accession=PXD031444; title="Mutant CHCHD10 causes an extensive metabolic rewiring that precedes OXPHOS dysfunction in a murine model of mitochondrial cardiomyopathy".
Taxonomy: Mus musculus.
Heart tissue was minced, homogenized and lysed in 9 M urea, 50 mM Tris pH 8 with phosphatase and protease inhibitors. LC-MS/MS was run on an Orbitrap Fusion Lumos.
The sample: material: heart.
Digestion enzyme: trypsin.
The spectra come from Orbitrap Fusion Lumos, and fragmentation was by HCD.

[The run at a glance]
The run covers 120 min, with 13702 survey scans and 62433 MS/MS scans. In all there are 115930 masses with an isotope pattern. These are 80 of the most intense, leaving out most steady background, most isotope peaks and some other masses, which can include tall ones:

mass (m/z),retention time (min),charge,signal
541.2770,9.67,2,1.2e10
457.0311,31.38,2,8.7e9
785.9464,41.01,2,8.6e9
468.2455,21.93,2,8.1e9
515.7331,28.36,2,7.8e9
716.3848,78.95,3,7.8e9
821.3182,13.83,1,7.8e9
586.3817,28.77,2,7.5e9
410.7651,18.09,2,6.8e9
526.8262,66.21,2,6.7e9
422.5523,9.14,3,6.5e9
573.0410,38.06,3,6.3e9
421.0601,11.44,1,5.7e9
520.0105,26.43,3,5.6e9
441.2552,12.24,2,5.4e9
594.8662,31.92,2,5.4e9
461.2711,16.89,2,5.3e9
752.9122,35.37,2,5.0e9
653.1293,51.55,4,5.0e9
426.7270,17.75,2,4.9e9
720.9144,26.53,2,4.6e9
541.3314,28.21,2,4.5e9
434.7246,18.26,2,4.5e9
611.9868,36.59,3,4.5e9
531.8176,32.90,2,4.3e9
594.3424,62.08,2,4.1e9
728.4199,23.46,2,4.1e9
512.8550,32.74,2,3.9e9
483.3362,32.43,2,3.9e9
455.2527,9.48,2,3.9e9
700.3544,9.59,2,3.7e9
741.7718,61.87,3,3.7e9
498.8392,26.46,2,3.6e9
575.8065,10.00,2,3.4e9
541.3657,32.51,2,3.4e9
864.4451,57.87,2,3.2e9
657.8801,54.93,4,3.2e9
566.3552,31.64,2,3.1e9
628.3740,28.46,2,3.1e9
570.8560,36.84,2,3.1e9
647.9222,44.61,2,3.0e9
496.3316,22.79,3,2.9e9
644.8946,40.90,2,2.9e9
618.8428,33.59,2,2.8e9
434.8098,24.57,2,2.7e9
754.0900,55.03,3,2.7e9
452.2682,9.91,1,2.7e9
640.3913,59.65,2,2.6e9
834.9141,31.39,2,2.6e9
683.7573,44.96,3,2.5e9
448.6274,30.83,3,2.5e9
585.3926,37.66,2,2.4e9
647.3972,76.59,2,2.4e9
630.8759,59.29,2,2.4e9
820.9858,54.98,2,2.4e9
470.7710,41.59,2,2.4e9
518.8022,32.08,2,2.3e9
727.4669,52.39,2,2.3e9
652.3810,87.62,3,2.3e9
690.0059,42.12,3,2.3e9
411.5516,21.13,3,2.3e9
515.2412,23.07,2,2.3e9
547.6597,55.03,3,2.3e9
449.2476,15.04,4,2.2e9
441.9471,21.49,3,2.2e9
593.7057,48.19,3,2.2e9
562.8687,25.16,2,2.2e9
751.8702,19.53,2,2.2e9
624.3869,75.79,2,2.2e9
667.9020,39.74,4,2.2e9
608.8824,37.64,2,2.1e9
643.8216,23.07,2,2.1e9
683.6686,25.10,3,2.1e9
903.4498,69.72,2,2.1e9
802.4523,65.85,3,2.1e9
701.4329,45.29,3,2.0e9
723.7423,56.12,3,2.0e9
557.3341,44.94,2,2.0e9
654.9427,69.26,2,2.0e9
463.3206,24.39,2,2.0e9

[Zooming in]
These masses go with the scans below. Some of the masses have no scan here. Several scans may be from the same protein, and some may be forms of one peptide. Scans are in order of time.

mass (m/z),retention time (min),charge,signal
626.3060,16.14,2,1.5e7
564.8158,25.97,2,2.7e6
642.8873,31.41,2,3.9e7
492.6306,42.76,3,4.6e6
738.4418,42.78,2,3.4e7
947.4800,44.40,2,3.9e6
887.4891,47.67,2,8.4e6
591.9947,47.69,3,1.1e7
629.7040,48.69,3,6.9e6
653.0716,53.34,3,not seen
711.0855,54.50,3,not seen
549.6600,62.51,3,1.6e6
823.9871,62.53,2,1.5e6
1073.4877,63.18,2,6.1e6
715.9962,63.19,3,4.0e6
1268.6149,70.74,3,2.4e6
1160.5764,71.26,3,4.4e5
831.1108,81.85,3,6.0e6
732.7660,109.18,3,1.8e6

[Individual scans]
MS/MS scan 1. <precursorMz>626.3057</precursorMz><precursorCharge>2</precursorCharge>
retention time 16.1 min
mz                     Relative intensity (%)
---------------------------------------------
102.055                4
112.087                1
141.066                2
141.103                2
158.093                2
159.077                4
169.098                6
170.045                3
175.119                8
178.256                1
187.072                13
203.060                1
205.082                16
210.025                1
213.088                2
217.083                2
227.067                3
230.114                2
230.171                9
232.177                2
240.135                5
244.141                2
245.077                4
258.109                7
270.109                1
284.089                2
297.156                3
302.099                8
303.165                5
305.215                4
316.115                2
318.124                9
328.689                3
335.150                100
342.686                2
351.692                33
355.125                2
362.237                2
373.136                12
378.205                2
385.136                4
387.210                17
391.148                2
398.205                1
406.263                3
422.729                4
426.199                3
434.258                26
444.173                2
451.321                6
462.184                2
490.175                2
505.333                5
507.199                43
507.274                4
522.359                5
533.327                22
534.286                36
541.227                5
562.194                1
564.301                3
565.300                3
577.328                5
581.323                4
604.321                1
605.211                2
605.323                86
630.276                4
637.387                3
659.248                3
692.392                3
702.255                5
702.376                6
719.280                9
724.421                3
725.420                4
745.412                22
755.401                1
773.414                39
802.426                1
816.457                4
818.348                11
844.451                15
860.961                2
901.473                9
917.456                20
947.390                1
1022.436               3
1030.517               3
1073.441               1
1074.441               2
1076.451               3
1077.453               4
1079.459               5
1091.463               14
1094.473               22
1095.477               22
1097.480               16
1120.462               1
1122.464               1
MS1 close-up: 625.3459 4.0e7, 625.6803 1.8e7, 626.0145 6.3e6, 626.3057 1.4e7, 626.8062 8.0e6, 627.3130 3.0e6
Likeliest peptide: [TMTpro]-EVPDGDC[Carbamidomethyl]R, very high, 99%
Source protein: Fascin (Fscn1, Q61553)
Assignments:
mz,ion
102.06,imm(E)
112.09,imm(R-NH3)
158.09,y1-NH3+
175.12,y1+
270.11,PDG internal
305.22,intact tag
318.12,y2-NH3+
335.15,y2+
385.14,PDGD internal
406.26,a1+
434.26,b1+
490.18,y4-NH3+
505.33,a2+
507.20,y4+
533.33,b2+
702.26,y6-NH3+
719.28,y6+
745.41,b4+
802.43,b5+
818.35,y7+
917.46,b6+

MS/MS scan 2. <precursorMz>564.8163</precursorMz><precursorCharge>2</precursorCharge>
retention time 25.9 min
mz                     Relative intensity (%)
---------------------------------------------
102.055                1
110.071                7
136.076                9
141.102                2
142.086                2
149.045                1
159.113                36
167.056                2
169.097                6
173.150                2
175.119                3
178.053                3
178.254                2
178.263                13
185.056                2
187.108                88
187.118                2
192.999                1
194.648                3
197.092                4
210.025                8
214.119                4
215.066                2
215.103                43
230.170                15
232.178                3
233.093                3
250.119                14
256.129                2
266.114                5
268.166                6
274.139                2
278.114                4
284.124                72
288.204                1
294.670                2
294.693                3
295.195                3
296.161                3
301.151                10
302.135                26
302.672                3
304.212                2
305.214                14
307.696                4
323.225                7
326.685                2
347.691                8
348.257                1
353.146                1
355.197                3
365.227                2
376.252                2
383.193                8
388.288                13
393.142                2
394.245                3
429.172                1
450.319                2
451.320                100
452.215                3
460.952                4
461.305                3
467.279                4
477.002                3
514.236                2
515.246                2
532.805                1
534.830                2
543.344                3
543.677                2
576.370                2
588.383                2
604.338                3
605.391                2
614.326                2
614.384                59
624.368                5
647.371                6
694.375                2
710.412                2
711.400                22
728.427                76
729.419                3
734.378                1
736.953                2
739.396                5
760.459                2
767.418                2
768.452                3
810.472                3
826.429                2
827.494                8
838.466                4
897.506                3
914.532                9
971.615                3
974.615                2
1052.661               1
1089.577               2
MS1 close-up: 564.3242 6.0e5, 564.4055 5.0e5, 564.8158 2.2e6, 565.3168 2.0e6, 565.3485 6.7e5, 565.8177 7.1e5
Likeliest peptide: DVSVNYK[TMTpro], high, 95%
Source protein: Sulfide:quinone oxidoreductase, mitochondrial (Sqor, Q9R112)
Assignments:
mz,ion
136.08,imm(Y)
187.11,a2+
197.09,b2-H2O+
214.12,VN internal
215.10,b2+
250.12,NY-CO internal
274.14,a3+
278.11,NY internal
284.12,b3-H2O+
301.15,SVN internal
302.14,b3+
305.21,intact tag
383.19,b4-H2O+
451.32,y1+
515.25,b5+
614.38,y2+
710.41,y3-H2O+
711.40,y3-NH3+
728.43,y3+
810.47,y4-NH3+
827.49,y4+
897.51,y5-NH3+
914.53,y5+

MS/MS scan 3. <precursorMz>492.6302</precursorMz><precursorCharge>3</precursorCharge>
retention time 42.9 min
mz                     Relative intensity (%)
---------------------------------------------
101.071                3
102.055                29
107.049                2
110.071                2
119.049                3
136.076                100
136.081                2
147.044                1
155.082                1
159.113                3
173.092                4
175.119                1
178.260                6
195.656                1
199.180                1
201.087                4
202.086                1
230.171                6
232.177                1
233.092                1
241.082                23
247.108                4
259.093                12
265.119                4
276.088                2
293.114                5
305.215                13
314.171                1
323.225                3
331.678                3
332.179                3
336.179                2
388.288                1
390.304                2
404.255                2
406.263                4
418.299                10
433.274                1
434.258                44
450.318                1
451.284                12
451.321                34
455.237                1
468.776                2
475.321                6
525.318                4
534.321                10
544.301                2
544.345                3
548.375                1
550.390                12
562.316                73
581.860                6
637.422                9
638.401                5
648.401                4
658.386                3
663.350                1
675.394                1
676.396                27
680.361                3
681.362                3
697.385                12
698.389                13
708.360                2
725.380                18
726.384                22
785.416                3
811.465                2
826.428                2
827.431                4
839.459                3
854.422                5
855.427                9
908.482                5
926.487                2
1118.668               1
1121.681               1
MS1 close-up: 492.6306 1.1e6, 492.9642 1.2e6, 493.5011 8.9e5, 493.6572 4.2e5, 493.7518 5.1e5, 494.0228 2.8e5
Likeliest peptide: [TMTpro]-IGSNYSVK[TMTpro], very high, 99%
Source protein: Sulfide:quinone oxidoreductase, mitochondrial (Sqor, Q9R112)
Assignments:
mz,ion
136.08,imm(Y)
305.22,intact tag
390.30,a1+
418.30,b1+
451.32,y1+
475.32,b2+
544.35,b3-H2O+
550.39,y2+
637.42,y3+
648.40,a4+
658.39,b4-H2O+
676.40,b4+
811.47,a5+
839.46,b5+
908.48,b6-H2O+
926.49,b6+

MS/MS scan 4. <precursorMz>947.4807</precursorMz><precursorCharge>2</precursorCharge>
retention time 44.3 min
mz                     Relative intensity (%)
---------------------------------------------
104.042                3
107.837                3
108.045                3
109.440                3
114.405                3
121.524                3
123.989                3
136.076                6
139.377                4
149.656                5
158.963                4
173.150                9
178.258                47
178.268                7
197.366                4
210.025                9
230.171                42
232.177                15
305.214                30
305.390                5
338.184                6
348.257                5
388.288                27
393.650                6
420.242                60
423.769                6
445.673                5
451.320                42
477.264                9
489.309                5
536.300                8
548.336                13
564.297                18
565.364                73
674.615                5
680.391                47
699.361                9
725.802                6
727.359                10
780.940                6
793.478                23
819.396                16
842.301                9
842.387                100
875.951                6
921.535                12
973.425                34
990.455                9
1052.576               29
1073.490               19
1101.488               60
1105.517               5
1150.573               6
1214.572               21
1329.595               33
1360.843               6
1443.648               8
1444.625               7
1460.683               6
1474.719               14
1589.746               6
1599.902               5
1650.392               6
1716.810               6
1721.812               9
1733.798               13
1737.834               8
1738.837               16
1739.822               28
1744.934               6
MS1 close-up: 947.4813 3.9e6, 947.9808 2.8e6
Likeliest peptide: [TMTpro]-DGSYDMQIDNK[TMTpro], very high, 99%
Source protein: Methylcrotonoyl-CoA carboxylase subunit alpha, mitochondrial (Mccc1, Q99MR8)
Assignments:
mz,ion
136.08,imm(Y)
305.21,intact tag
420.24,b1+
451.32,y1+
477.26,b2+
536.30,a3+
548.34,y2-NH3+
564.30,b3+
565.36,y2+
680.39,y3+
699.36,a4+
727.36,b4+
793.48,y4+
842.39,b5+
921.54,y5+
973.43,b6+
1052.58,y6+
1073.49,a7+
1101.49,b7+
1150.57,y7-NH3+
1214.57,b8+
1329.60,b9+
1443.65,b10+
1474.72,y10+

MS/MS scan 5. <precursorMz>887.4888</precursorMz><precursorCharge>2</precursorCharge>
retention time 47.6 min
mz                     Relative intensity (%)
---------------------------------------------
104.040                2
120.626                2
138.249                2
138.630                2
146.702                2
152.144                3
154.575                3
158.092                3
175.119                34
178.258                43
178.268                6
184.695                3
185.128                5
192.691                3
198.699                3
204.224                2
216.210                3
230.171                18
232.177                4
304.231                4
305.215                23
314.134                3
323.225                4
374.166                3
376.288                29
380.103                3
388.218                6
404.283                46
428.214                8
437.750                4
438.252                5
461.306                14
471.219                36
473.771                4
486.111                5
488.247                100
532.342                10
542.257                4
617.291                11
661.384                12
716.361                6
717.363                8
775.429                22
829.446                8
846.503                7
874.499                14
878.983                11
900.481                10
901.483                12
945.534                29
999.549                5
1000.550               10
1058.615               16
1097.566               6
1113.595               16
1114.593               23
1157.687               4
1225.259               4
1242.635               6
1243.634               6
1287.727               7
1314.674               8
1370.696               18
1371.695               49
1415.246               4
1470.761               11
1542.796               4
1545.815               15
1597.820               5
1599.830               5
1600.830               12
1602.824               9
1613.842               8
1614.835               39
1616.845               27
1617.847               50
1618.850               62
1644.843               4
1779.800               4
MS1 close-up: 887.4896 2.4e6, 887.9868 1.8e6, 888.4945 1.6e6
Likeliest peptide: [TMTpro]-VGAENVAIVEPSER, very high, 99%
Source protein: Sulfide:quinone oxidoreductase, mitochondrial (Sqor, Q9R112)
Assignments:
mz,ion
158.09,y1-NH3+
175.12,y1+
185.13,AI internal
305.22,intact tag
314.13,EPS internal
374.17,y3-NH3+
376.29,a1+
404.28,b1+
461.31,b2+
471.22,y4-NH3+
488.25,y4+
532.34,b3+
617.29,y5+
661.38,b4+
716.36,y6+
775.43,b5+
829.45,y7+
846.50,a6+
874.50,b6+
878.98,prec-NH3++
900.48,y8+
901.48,y8+ isotope
945.53,b7+
999.55,y9+
1058.62,b8+
1113.60,y10+
1157.69,b9+
1242.64,y11+
1243.63,y11+ isotope
1370.70,y13+

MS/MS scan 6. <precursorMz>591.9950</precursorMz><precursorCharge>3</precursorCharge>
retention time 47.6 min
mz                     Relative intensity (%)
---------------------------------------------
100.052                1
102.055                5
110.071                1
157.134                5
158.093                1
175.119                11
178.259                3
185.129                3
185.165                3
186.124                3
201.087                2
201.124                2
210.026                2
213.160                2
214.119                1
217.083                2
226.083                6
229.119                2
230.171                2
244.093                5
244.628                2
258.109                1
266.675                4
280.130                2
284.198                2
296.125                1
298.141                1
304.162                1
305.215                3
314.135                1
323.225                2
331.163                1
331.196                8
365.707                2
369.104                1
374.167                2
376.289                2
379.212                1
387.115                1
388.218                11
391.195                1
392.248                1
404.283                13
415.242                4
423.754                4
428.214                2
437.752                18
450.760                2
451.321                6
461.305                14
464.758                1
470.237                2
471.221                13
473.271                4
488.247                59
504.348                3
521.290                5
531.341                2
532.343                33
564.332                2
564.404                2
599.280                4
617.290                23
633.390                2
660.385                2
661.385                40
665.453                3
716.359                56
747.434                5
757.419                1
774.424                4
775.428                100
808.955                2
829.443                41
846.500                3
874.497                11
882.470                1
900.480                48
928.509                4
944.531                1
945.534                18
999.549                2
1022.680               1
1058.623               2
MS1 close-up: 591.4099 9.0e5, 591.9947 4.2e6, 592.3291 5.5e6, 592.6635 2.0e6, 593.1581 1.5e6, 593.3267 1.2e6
The same neutral mass as scan 5, in a different charge state and at about the same time. Shared peaks include that scan's b8+, y1+, y4+, y5+, y6+, y7+, y8+ and y9+.
Likeliest peptide: [TMTpro]-VGAENVAIVEPSER, very high, 99%
Source protein: Sulfide:quinone oxidoreductase, mitochondrial (Sqor, Q9R112)
Assignments:
mz,ion
102.06,imm(E)
157.13,AI-CO internal
158.09,y1-NH3+
175.12,y1+
185.13,AI internal
185.17,IV-CO internal
186.12,NV-CO internal
201.09,AE internal
201.12,VE-CO internal
213.16,IV internal
214.12,NV internal
217.08,SE internal
226.08,EN-H2O internal
229.12,VE internal
244.09,EN internal
244.63,y4++
258.11,GAE internal
284.20,VAI internal
296.13,EPS-H2O internal
304.16,y2+
305.22,intact tag
314.14,EPS internal
374.17,y3-NH3+
376.29,a1+
391.20,y3+
404.28,b1+
461.31,b2+
470.24,y4-H2O+
471.22,y4-NH3+
488.25,y4+
504.35,a3+
532.34,b3+
599.28,y5-H2O+
617.29,y5+
633.39,a4+
661.39,b4+
716.36,y6+
747.43,a5+
757.42,b5-H2O+
775.43,b5+
829.44,y7+
846.50,a6+
874.50,b6+
882.47,y8-H2O+
900.48,y8+
928.51,b7-NH3+
945.53,b7+
999.55,y9+
1058.62,b8+

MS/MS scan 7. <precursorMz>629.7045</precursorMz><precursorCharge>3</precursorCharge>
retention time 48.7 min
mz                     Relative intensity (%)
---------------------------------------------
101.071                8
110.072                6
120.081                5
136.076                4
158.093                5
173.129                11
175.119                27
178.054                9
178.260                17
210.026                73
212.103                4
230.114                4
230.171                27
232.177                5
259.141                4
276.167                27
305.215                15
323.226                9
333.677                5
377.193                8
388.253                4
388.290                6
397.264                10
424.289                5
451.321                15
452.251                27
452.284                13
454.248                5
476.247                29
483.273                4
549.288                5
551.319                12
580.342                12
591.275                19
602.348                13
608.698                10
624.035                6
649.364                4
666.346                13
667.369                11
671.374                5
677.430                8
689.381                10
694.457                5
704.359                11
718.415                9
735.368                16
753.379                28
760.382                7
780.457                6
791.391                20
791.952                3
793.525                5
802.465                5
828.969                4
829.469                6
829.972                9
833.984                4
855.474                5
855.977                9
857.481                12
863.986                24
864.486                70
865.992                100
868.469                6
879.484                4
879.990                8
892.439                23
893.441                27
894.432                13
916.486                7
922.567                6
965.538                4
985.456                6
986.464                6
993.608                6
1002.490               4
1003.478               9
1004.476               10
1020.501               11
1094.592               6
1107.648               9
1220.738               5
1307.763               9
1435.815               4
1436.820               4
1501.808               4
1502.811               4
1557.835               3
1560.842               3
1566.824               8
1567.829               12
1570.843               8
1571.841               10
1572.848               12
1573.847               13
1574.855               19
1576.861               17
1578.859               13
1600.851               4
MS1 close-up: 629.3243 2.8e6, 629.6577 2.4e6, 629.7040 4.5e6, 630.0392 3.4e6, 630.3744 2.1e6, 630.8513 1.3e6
Likeliest peptide: [TMTpro]-FQSLNAEVSK[TMTpro]R, very high, 99%
Source protein: Leukocyte elastase inhibitor A (Serpinb1a, Q9D154)
Assignments:
mz,ion
101.07,imm(Q)
120.08,imm(F)
158.09,y1-NH3+
175.12,y1+
305.22,intact tag
397.26,y4++
424.29,a1+
452.28,b1+
580.34,b2+
602.35,y8-NH3++
624.04,prec-NH3+++
649.36,b3-H2O+
667.37,b3+
677.43,y3-NH3+
694.46,y3+
718.42,y10++
780.46,b4+
793.53,y4+
922.57,y5+
965.54,b6+
993.61,y6+
1094.59,b7+
1107.65,y7+
1220.74,y8+
1307.76,y9+
1435.82,y10+
1436.82,y10+ isotope

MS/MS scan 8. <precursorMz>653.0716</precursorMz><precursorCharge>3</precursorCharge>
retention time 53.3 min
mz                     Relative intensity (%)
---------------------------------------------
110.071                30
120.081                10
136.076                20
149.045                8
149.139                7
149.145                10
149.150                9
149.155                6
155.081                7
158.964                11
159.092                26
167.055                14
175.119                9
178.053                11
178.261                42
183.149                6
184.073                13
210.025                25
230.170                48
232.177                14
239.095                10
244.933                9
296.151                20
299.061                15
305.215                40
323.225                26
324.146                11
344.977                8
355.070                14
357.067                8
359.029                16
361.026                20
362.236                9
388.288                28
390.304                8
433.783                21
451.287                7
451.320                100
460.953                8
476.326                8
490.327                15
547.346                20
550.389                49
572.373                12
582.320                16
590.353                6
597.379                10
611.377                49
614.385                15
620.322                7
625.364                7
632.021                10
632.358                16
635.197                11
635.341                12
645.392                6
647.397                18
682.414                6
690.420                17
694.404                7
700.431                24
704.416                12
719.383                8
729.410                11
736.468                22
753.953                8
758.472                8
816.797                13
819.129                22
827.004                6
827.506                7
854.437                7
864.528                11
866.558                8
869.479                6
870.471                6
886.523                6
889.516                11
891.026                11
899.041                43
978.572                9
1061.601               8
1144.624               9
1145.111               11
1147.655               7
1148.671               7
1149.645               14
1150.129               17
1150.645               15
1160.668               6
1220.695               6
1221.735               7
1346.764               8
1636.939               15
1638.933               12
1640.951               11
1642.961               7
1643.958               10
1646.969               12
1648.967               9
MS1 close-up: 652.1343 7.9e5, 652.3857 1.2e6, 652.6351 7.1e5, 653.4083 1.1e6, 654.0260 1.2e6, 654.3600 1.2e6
Likeliest peptide: [TMTpro]-K[TMTpro]EINQWVK[TMTpro], very high, 99%
Source protein: Leukocyte elastase inhibitor A (Serpinb1a, Q9D154) (or a close relative)
Assignments:
mz,ion
159.09,imm(W)
305.22,intact tag
433.78,b2++
451.32,y1+
490.33,b3++
547.35,b4++
550.39,y2+
611.38,b5++
647.40,prec-NH3+++
704.42,b6++
736.47,y3+
753.95,b7++
864.53,y4+
866.56,b2+
978.57,y5+
1220.70,y7+
1221.74,b5+

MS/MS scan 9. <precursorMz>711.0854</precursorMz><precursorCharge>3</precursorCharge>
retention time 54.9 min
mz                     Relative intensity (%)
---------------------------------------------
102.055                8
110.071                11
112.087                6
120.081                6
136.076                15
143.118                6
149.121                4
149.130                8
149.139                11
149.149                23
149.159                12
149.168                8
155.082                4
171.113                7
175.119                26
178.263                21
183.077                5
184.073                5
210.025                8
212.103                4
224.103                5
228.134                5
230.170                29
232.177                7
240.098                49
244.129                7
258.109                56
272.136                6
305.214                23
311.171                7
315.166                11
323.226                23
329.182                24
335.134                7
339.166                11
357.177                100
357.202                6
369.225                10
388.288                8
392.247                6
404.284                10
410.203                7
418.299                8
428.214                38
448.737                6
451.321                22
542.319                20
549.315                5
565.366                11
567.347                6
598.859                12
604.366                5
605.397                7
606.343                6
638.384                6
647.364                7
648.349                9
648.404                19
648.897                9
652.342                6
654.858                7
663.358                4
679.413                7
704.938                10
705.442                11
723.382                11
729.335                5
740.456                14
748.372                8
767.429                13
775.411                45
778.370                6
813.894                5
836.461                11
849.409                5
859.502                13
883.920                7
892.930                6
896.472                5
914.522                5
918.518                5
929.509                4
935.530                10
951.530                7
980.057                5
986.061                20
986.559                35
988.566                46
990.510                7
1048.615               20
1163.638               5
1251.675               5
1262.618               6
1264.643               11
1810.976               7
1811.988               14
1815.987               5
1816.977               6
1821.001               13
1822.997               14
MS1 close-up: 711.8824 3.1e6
Likeliest peptide: [TMTpro]-SGK[TMTpro]SDIVIAVTYNR, very high, 99%
Source protein: Methylcrotonoyl-CoA carboxylase subunit alpha, mitochondrial (Mccc1, Q99MR8)
Assignments:
mz,ion
112.09,imm(R-NH3)
136.08,imm(Y)
175.12,y1+
272.14,y2-NH3+
305.21,intact tag
392.25,b1+
542.32,b5++
598.86,b6++
652.34,y5+
704.94,b8++
705.44,b8++ isotope
723.38,y6+
740.46,b9++
836.46,y7+
935.53,y8+
1048.62,y9+
1163.64,y10+

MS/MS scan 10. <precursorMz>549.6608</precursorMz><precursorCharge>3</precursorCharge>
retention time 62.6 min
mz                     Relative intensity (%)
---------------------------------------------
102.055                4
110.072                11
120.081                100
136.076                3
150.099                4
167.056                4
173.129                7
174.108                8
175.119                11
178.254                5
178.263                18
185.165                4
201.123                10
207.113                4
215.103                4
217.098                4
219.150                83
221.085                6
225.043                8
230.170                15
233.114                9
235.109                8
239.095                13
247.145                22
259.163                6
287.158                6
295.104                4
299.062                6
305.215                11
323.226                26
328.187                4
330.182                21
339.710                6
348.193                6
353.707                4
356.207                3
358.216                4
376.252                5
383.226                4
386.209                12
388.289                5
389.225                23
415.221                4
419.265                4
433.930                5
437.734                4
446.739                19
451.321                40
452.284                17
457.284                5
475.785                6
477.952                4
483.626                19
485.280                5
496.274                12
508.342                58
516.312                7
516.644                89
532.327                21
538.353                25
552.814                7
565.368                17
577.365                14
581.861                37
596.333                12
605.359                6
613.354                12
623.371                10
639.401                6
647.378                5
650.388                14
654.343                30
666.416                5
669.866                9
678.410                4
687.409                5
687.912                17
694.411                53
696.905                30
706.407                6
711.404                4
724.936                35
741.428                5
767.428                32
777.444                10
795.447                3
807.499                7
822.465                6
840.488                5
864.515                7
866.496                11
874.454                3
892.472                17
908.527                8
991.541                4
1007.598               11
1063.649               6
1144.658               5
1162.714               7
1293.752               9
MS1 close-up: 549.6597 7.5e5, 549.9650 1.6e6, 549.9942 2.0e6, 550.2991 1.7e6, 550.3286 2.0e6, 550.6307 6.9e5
Likeliest peptide: [TMTpro]-FIEIGSGTSK[TMTpro], very high, 99%
Source protein: RISC-loading complex subunit TARBP2 (Tarbp2, P97473)
Assignments:
mz,ion
102.06,imm(E)
120.08,imm(F)
305.22,intact tag
339.71,y4-H2O++
383.23,y5-H2O++
451.32,y1+
452.28,b1+
538.35,y2+
565.37,b2+
639.40,y3+
666.42,a3+
678.41,y4-H2O+
694.41,b3+
807.50,b4+
822.47,y6-H2O+
864.52,b5+

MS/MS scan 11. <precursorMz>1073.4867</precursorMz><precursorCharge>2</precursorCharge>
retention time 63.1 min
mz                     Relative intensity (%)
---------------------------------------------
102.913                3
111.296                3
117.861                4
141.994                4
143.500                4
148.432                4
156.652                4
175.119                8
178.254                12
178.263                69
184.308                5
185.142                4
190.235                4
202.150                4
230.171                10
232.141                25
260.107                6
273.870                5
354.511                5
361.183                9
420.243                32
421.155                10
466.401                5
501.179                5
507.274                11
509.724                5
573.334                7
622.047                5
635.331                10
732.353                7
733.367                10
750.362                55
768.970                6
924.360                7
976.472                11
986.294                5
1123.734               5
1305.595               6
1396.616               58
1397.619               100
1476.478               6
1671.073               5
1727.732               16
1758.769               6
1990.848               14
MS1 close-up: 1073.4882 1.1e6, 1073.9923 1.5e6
Likeliest peptide: [TMTpro]-DSQDPYC[Carbamidomethyl]GWC[Carbamidomethyl]VIEGR, very high, 99%
Source protein: Plexin-B2 (Plxnb2, B2RXS4)
Assignments:
mz,ion
175.12,y1+
232.14,y2+
260.11,C[Carbamidomethyl]V internal
361.18,y3+
420.24,b1+
421.16,PYC[Carbamidomethyl] internal
507.27,b2+
573.33,y5+
635.33,b3+
732.35,b4-H2O+
733.37,y6+
750.36,b4+
976.47,y8+
1396.62,y11+

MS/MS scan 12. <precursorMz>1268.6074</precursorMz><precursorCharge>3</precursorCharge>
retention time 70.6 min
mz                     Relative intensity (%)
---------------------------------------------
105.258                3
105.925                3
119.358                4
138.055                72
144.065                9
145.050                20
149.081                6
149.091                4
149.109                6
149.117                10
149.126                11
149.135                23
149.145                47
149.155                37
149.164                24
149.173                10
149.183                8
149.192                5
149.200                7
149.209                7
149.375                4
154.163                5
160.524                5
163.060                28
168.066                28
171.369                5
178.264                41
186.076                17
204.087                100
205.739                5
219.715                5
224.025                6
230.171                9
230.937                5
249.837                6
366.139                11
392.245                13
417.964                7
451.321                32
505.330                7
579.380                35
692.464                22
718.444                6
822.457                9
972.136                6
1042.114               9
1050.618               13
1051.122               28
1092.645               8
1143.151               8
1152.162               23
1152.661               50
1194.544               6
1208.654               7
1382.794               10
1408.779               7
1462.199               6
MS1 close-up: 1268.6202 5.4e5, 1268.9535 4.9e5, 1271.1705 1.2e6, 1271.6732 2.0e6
Likeliest peptide: [TMTpro]-SIN[Glycan:HexNAc2Hex8]VTGQGFSLIQK[TMTpro] via the M+1 peak, high, 90%
Source protein: Plexin-B2 (Plxnb2, B2RXS4)
Assignments:
mz,ion
138.06,HexNAc fragment oxonium
144.07,HexNAc fragment oxonium
168.07,HexNAc-2H2O oxonium
186.08,HexNAc-H2O oxonium
204.09,HexNAc oxonium
366.14,HexHexNAc oxonium
392.25,b1+
451.32,y1+
505.33,b2+
579.38,y2+
692.46,y3+
718.44,b4+
1050.62,Y0++
1051.12,Y0++ isotope
1152.16,Y1++
1152.66,Y1++ isotope
1208.65,b9+
1382.79,y10+
1408.78,b11+

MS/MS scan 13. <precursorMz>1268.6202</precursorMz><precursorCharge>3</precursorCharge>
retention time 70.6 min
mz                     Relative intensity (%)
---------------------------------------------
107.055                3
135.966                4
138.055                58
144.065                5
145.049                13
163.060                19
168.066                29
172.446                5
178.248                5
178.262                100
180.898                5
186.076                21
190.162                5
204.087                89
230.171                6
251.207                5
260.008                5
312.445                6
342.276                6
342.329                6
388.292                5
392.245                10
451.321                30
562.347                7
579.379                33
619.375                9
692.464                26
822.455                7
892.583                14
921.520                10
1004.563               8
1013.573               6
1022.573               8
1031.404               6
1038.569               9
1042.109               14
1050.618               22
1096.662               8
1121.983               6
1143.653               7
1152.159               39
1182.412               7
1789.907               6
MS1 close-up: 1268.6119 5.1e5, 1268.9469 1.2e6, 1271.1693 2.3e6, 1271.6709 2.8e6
Likeliest peptide: [TMTpro]-SINVTGQGFSLIQK[TMTpro] plus an N-glycan near 1703 Da; its composition is open, taking the precursor as the M+1 isotope peak, high, 90%
Source protein: Plexin-B2 (Plxnb2, B2RXS4)
Assignments:
mz,ion
138.06,HexNAc fragment oxonium
144.07,HexNAc fragment oxonium
168.07,HexNAc-2H2O oxonium
186.08,HexNAc-H2O oxonium
204.09,HexNAc oxonium
392.25,b1+
451.32,y1+
562.35,y2-NH3+
579.38,y2+
619.38,b3+
692.46,y3+
892.58,y5+
1004.56,b7+
1050.62,Y0++
1096.66,y7+
1152.16,Y1++

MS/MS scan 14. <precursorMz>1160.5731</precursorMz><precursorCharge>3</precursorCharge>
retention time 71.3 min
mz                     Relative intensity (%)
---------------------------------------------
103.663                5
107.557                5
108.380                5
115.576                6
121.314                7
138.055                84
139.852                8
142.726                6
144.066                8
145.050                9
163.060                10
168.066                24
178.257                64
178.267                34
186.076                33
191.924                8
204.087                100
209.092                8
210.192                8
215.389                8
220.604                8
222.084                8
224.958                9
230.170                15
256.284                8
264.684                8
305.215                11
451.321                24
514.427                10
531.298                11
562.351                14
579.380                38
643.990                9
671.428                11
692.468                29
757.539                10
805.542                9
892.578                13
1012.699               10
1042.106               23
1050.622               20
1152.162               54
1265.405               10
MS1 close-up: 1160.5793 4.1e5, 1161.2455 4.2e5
Likeliest peptide: [TMTpro]-SIN[Glycan:HexNAc2Hex6]VTGQGFSLIQK[TMTpro] via the M+1 peak, high, 90%
Source protein: Plexin-B2 (Plxnb2, B2RXS4)
Assignments:
mz,ion
138.06,HexNAc fragment oxonium
144.07,HexNAc fragment oxonium
168.07,HexNAc-2H2O oxonium
186.08,HexNAc-H2O oxonium
204.09,HexNAc oxonium
305.22,intact tag
451.32,y1+
562.35,y2-NH3+
579.38,y2+
692.47,y3+
805.54,y4+
892.58,y5+
1050.62,Y0++
1152.16,Y1++

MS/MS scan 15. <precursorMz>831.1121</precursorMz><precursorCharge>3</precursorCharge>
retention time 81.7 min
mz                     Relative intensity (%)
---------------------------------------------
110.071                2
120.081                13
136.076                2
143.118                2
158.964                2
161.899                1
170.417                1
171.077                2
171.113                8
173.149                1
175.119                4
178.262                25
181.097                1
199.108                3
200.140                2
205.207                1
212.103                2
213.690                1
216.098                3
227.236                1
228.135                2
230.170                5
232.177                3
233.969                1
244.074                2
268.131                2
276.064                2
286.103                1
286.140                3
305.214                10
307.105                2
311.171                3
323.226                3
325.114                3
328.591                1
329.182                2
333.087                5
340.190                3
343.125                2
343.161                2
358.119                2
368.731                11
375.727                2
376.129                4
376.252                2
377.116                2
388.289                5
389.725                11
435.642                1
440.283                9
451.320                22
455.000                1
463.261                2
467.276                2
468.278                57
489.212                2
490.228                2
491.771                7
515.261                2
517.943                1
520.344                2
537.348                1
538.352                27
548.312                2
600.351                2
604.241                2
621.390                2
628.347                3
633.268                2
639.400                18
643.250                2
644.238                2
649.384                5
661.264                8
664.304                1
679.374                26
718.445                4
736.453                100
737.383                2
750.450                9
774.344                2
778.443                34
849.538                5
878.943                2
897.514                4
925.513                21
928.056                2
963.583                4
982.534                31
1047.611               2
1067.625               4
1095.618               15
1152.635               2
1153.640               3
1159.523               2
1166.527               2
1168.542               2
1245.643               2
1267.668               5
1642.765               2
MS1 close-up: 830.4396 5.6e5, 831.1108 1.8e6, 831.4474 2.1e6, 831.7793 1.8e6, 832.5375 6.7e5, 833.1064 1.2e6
Likeliest peptide: [TMTpro]-YPNVFGIGDC[Carbamidomethyl]TNLPTSK[TMTpro], very high, 99%
Source protein: Sulfide:quinone oxidoreductase, mitochondrial (Sqor, Q9R112)
Assignments:
mz,ion
120.08,imm(F)
136.08,imm(Y)
143.12,GI-CO internal
171.11,GI internal
181.10,PT-H2O internal
199.11,PT internal
200.14,NL-CO internal
212.10,PN internal
216.10,TN internal
228.14,NL internal
276.06,DC[Carbamidomethyl] internal
286.14,IGD internal
305.21,intact tag
311.17,PNV internal
329.18,TNL internal
333.09,GDC[Carbamidomethyl] internal
343.16,GIGD internal
358.12,C[Carbamidomethyl]TN-H2O internal
368.73,y4++
376.13,C[Carbamidomethyl]TN internal
377.12,DC[Carbamidomethyl]T internal
440.28,a1+
451.32,y1+
468.28,b1+
489.21,C[Carbamidomethyl]TNL internal
515.26,PNVFG internal
520.34,y2-H2O+
538.35,y2+
621.39,y3-H2O+
628.35,PNVFGI internal
639.40,y3+
679.37,b3+
718.45,y4-H2O+
736.45,y4+
750.45,a4+
778.44,b4+
849.54,y5+
897.51,a5+
925.51,b5+
963.58,y6+
982.53,b6+
1047.61,y7-NH3+
1067.63,a7+
1095.62,b7+
1152.64,b8+
1267.67,b9+

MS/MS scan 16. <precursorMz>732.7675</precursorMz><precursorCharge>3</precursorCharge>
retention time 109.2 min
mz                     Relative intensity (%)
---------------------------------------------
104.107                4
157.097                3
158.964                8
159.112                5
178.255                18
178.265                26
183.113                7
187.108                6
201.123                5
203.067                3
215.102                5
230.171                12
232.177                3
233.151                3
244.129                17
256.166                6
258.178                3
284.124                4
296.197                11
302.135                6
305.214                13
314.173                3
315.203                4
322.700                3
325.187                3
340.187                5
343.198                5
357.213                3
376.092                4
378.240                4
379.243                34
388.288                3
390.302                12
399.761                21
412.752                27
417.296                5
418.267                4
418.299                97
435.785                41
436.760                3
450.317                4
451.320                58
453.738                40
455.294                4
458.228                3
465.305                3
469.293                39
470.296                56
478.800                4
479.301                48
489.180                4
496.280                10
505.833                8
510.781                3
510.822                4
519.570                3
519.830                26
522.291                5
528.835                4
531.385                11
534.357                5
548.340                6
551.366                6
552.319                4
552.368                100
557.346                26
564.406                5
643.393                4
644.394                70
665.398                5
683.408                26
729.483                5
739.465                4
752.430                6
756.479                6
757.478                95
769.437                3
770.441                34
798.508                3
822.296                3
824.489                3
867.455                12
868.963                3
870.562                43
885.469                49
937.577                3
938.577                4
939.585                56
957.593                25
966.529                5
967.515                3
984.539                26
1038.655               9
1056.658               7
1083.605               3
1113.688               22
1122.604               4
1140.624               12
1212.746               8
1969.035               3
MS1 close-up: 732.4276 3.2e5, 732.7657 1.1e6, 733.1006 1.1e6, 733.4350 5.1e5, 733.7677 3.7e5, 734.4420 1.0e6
Likeliest peptide: [TMTpro]-IPELLSVGVVDSMTK[TMTpro], very high, 99%
Source protein: Leukocyte elastase inhibitor A (Serpinb1a, Q9D154)
Assignments:
mz,ion
157.10,VG internal
159.11,SV-CO internal
183.11,LS-H2O internal
187.11,SV internal
201.12,LS internal
203.07,DS internal
215.10,VD internal
244.13,SVG internal
256.17,VGV internal
284.12,VDS-H2O internal
302.14,VDS internal
305.21,intact tag
314.17,VVD internal
340.19,PEL internal
343.20,SVGV internal
357.21,LSVG internal
390.30,a1+
418.30,b1+
451.32,y1+
534.36,y2-H2O+
552.37,y2+
644.39,b3+
665.40,y3-H2O+
683.41,y3+
729.48,a4+
739.47,b4-H2O+
752.43,y4-H2O+
757.48,b4+
770.44,y4+
867.46,y5-H2O+
870.56,b5+
885.47,y5+
939.59,b6-H2O+
957.59,b6+
966.53,y6-H2O+
967.52,y6-NH3+
984.54,y6+
1038.66,b7-H2O+
1056.66,b7+
1083.61,y7+
1113.69,b8+
1140.62,y8+
1212.75,b9+

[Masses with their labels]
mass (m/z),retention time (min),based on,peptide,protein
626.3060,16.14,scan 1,[TMTpro]-EVPDGDC[Carbamidomethyl]R,Fscn1
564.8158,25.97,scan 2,DVSVNYK[TMTpro],Sqor
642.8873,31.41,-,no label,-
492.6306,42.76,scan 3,[TMTpro]-IGSNYSVK[TMTpro],Sqor
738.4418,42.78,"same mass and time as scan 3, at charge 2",[TMTpro]-IGSNYSVK[TMTpro],Sqor
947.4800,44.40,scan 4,[TMTpro]-DGSYDMQIDNK[TMTpro],Mccc1
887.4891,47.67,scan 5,[TMTpro]-VGAENVAIVEPSER,Sqor
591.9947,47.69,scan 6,[TMTpro]-VGAENVAIVEPSER,Sqor
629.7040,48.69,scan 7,[TMTpro]-FQSLNAEVSK[TMTpro]R,Serpinb1a
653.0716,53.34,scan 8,[TMTpro]-K[TMTpro]EINQWVK[TMTpro],Serpinb1a (or a close relative)
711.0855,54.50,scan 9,[TMTpro]-SGK[TMTpro]SDIVIAVTYNR,Mccc1
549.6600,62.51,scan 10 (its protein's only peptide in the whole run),[TMTpro]-FIEIGSGTSK[TMTpro],Tarbp2 (rests on one peptide)
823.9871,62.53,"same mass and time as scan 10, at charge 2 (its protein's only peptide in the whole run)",[TMTpro]-FIEIGSGTSK[TMTpro],Tarbp2 (rests on one peptide)
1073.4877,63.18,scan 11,[TMTpro]-DSQDPYC[Carbamidomethyl]GWC[Carbamidomethyl]VIEGR,Plxnb2
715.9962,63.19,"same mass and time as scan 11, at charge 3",[TMTpro]-DSQDPYC[Carbamidomethyl]GWC[Carbamidomethyl]VIEGR,Plxnb2
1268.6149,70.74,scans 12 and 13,[TMTpro]-SIN[Glycan:HexNAc2Hex8]VTGQGFSLIQK[TMTpro] via the M+1 peak,Plxnb2
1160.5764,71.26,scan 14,[TMTpro]-SIN[Glycan:HexNAc2Hex6]VTGQGFSLIQK[TMTpro] via the M+1 peak,Plxnb2
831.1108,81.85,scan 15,[TMTpro]-YPNVFGIGDC[Carbamidomethyl]TNLPTSK[TMTpro],Sqor
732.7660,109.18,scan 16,[TMTpro]-IPELLSVGVVDSMTK[TMTpro],Serpinb1a

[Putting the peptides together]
- Scans 2, 3, 5, 6 and 15: 4 peptides of Sulfide:quinone oxidoreductase, mitochondrial (Sqor, Q9R112). These scans cover residues 66-79, 166-173, 254-260 and 328-344 of its 450 residues.
- Scans 4 and 9: 2 peptides of Methylcrotonoyl-CoA carboxylase subunit alpha, mitochondrial (Mccc1, Q99MR8). These scans cover residues 553-577 of its 717 residues.
- Scans 7, 8 and 16: 3 peptides of Leukocyte elastase inhibitor A (Serpinb1a, Q9D154). These scans cover residues 70-80, 130-137 and 144-158 of its 379 residues. 1 of the peptides could also come from a close relative.
- Scans 11, 12, 13 and 14: 2 peptides of Plexin-B2 (Plxnb2, B2RXS4). These scans cover residues 482-496 and 1003-1016 of its 1842 residues.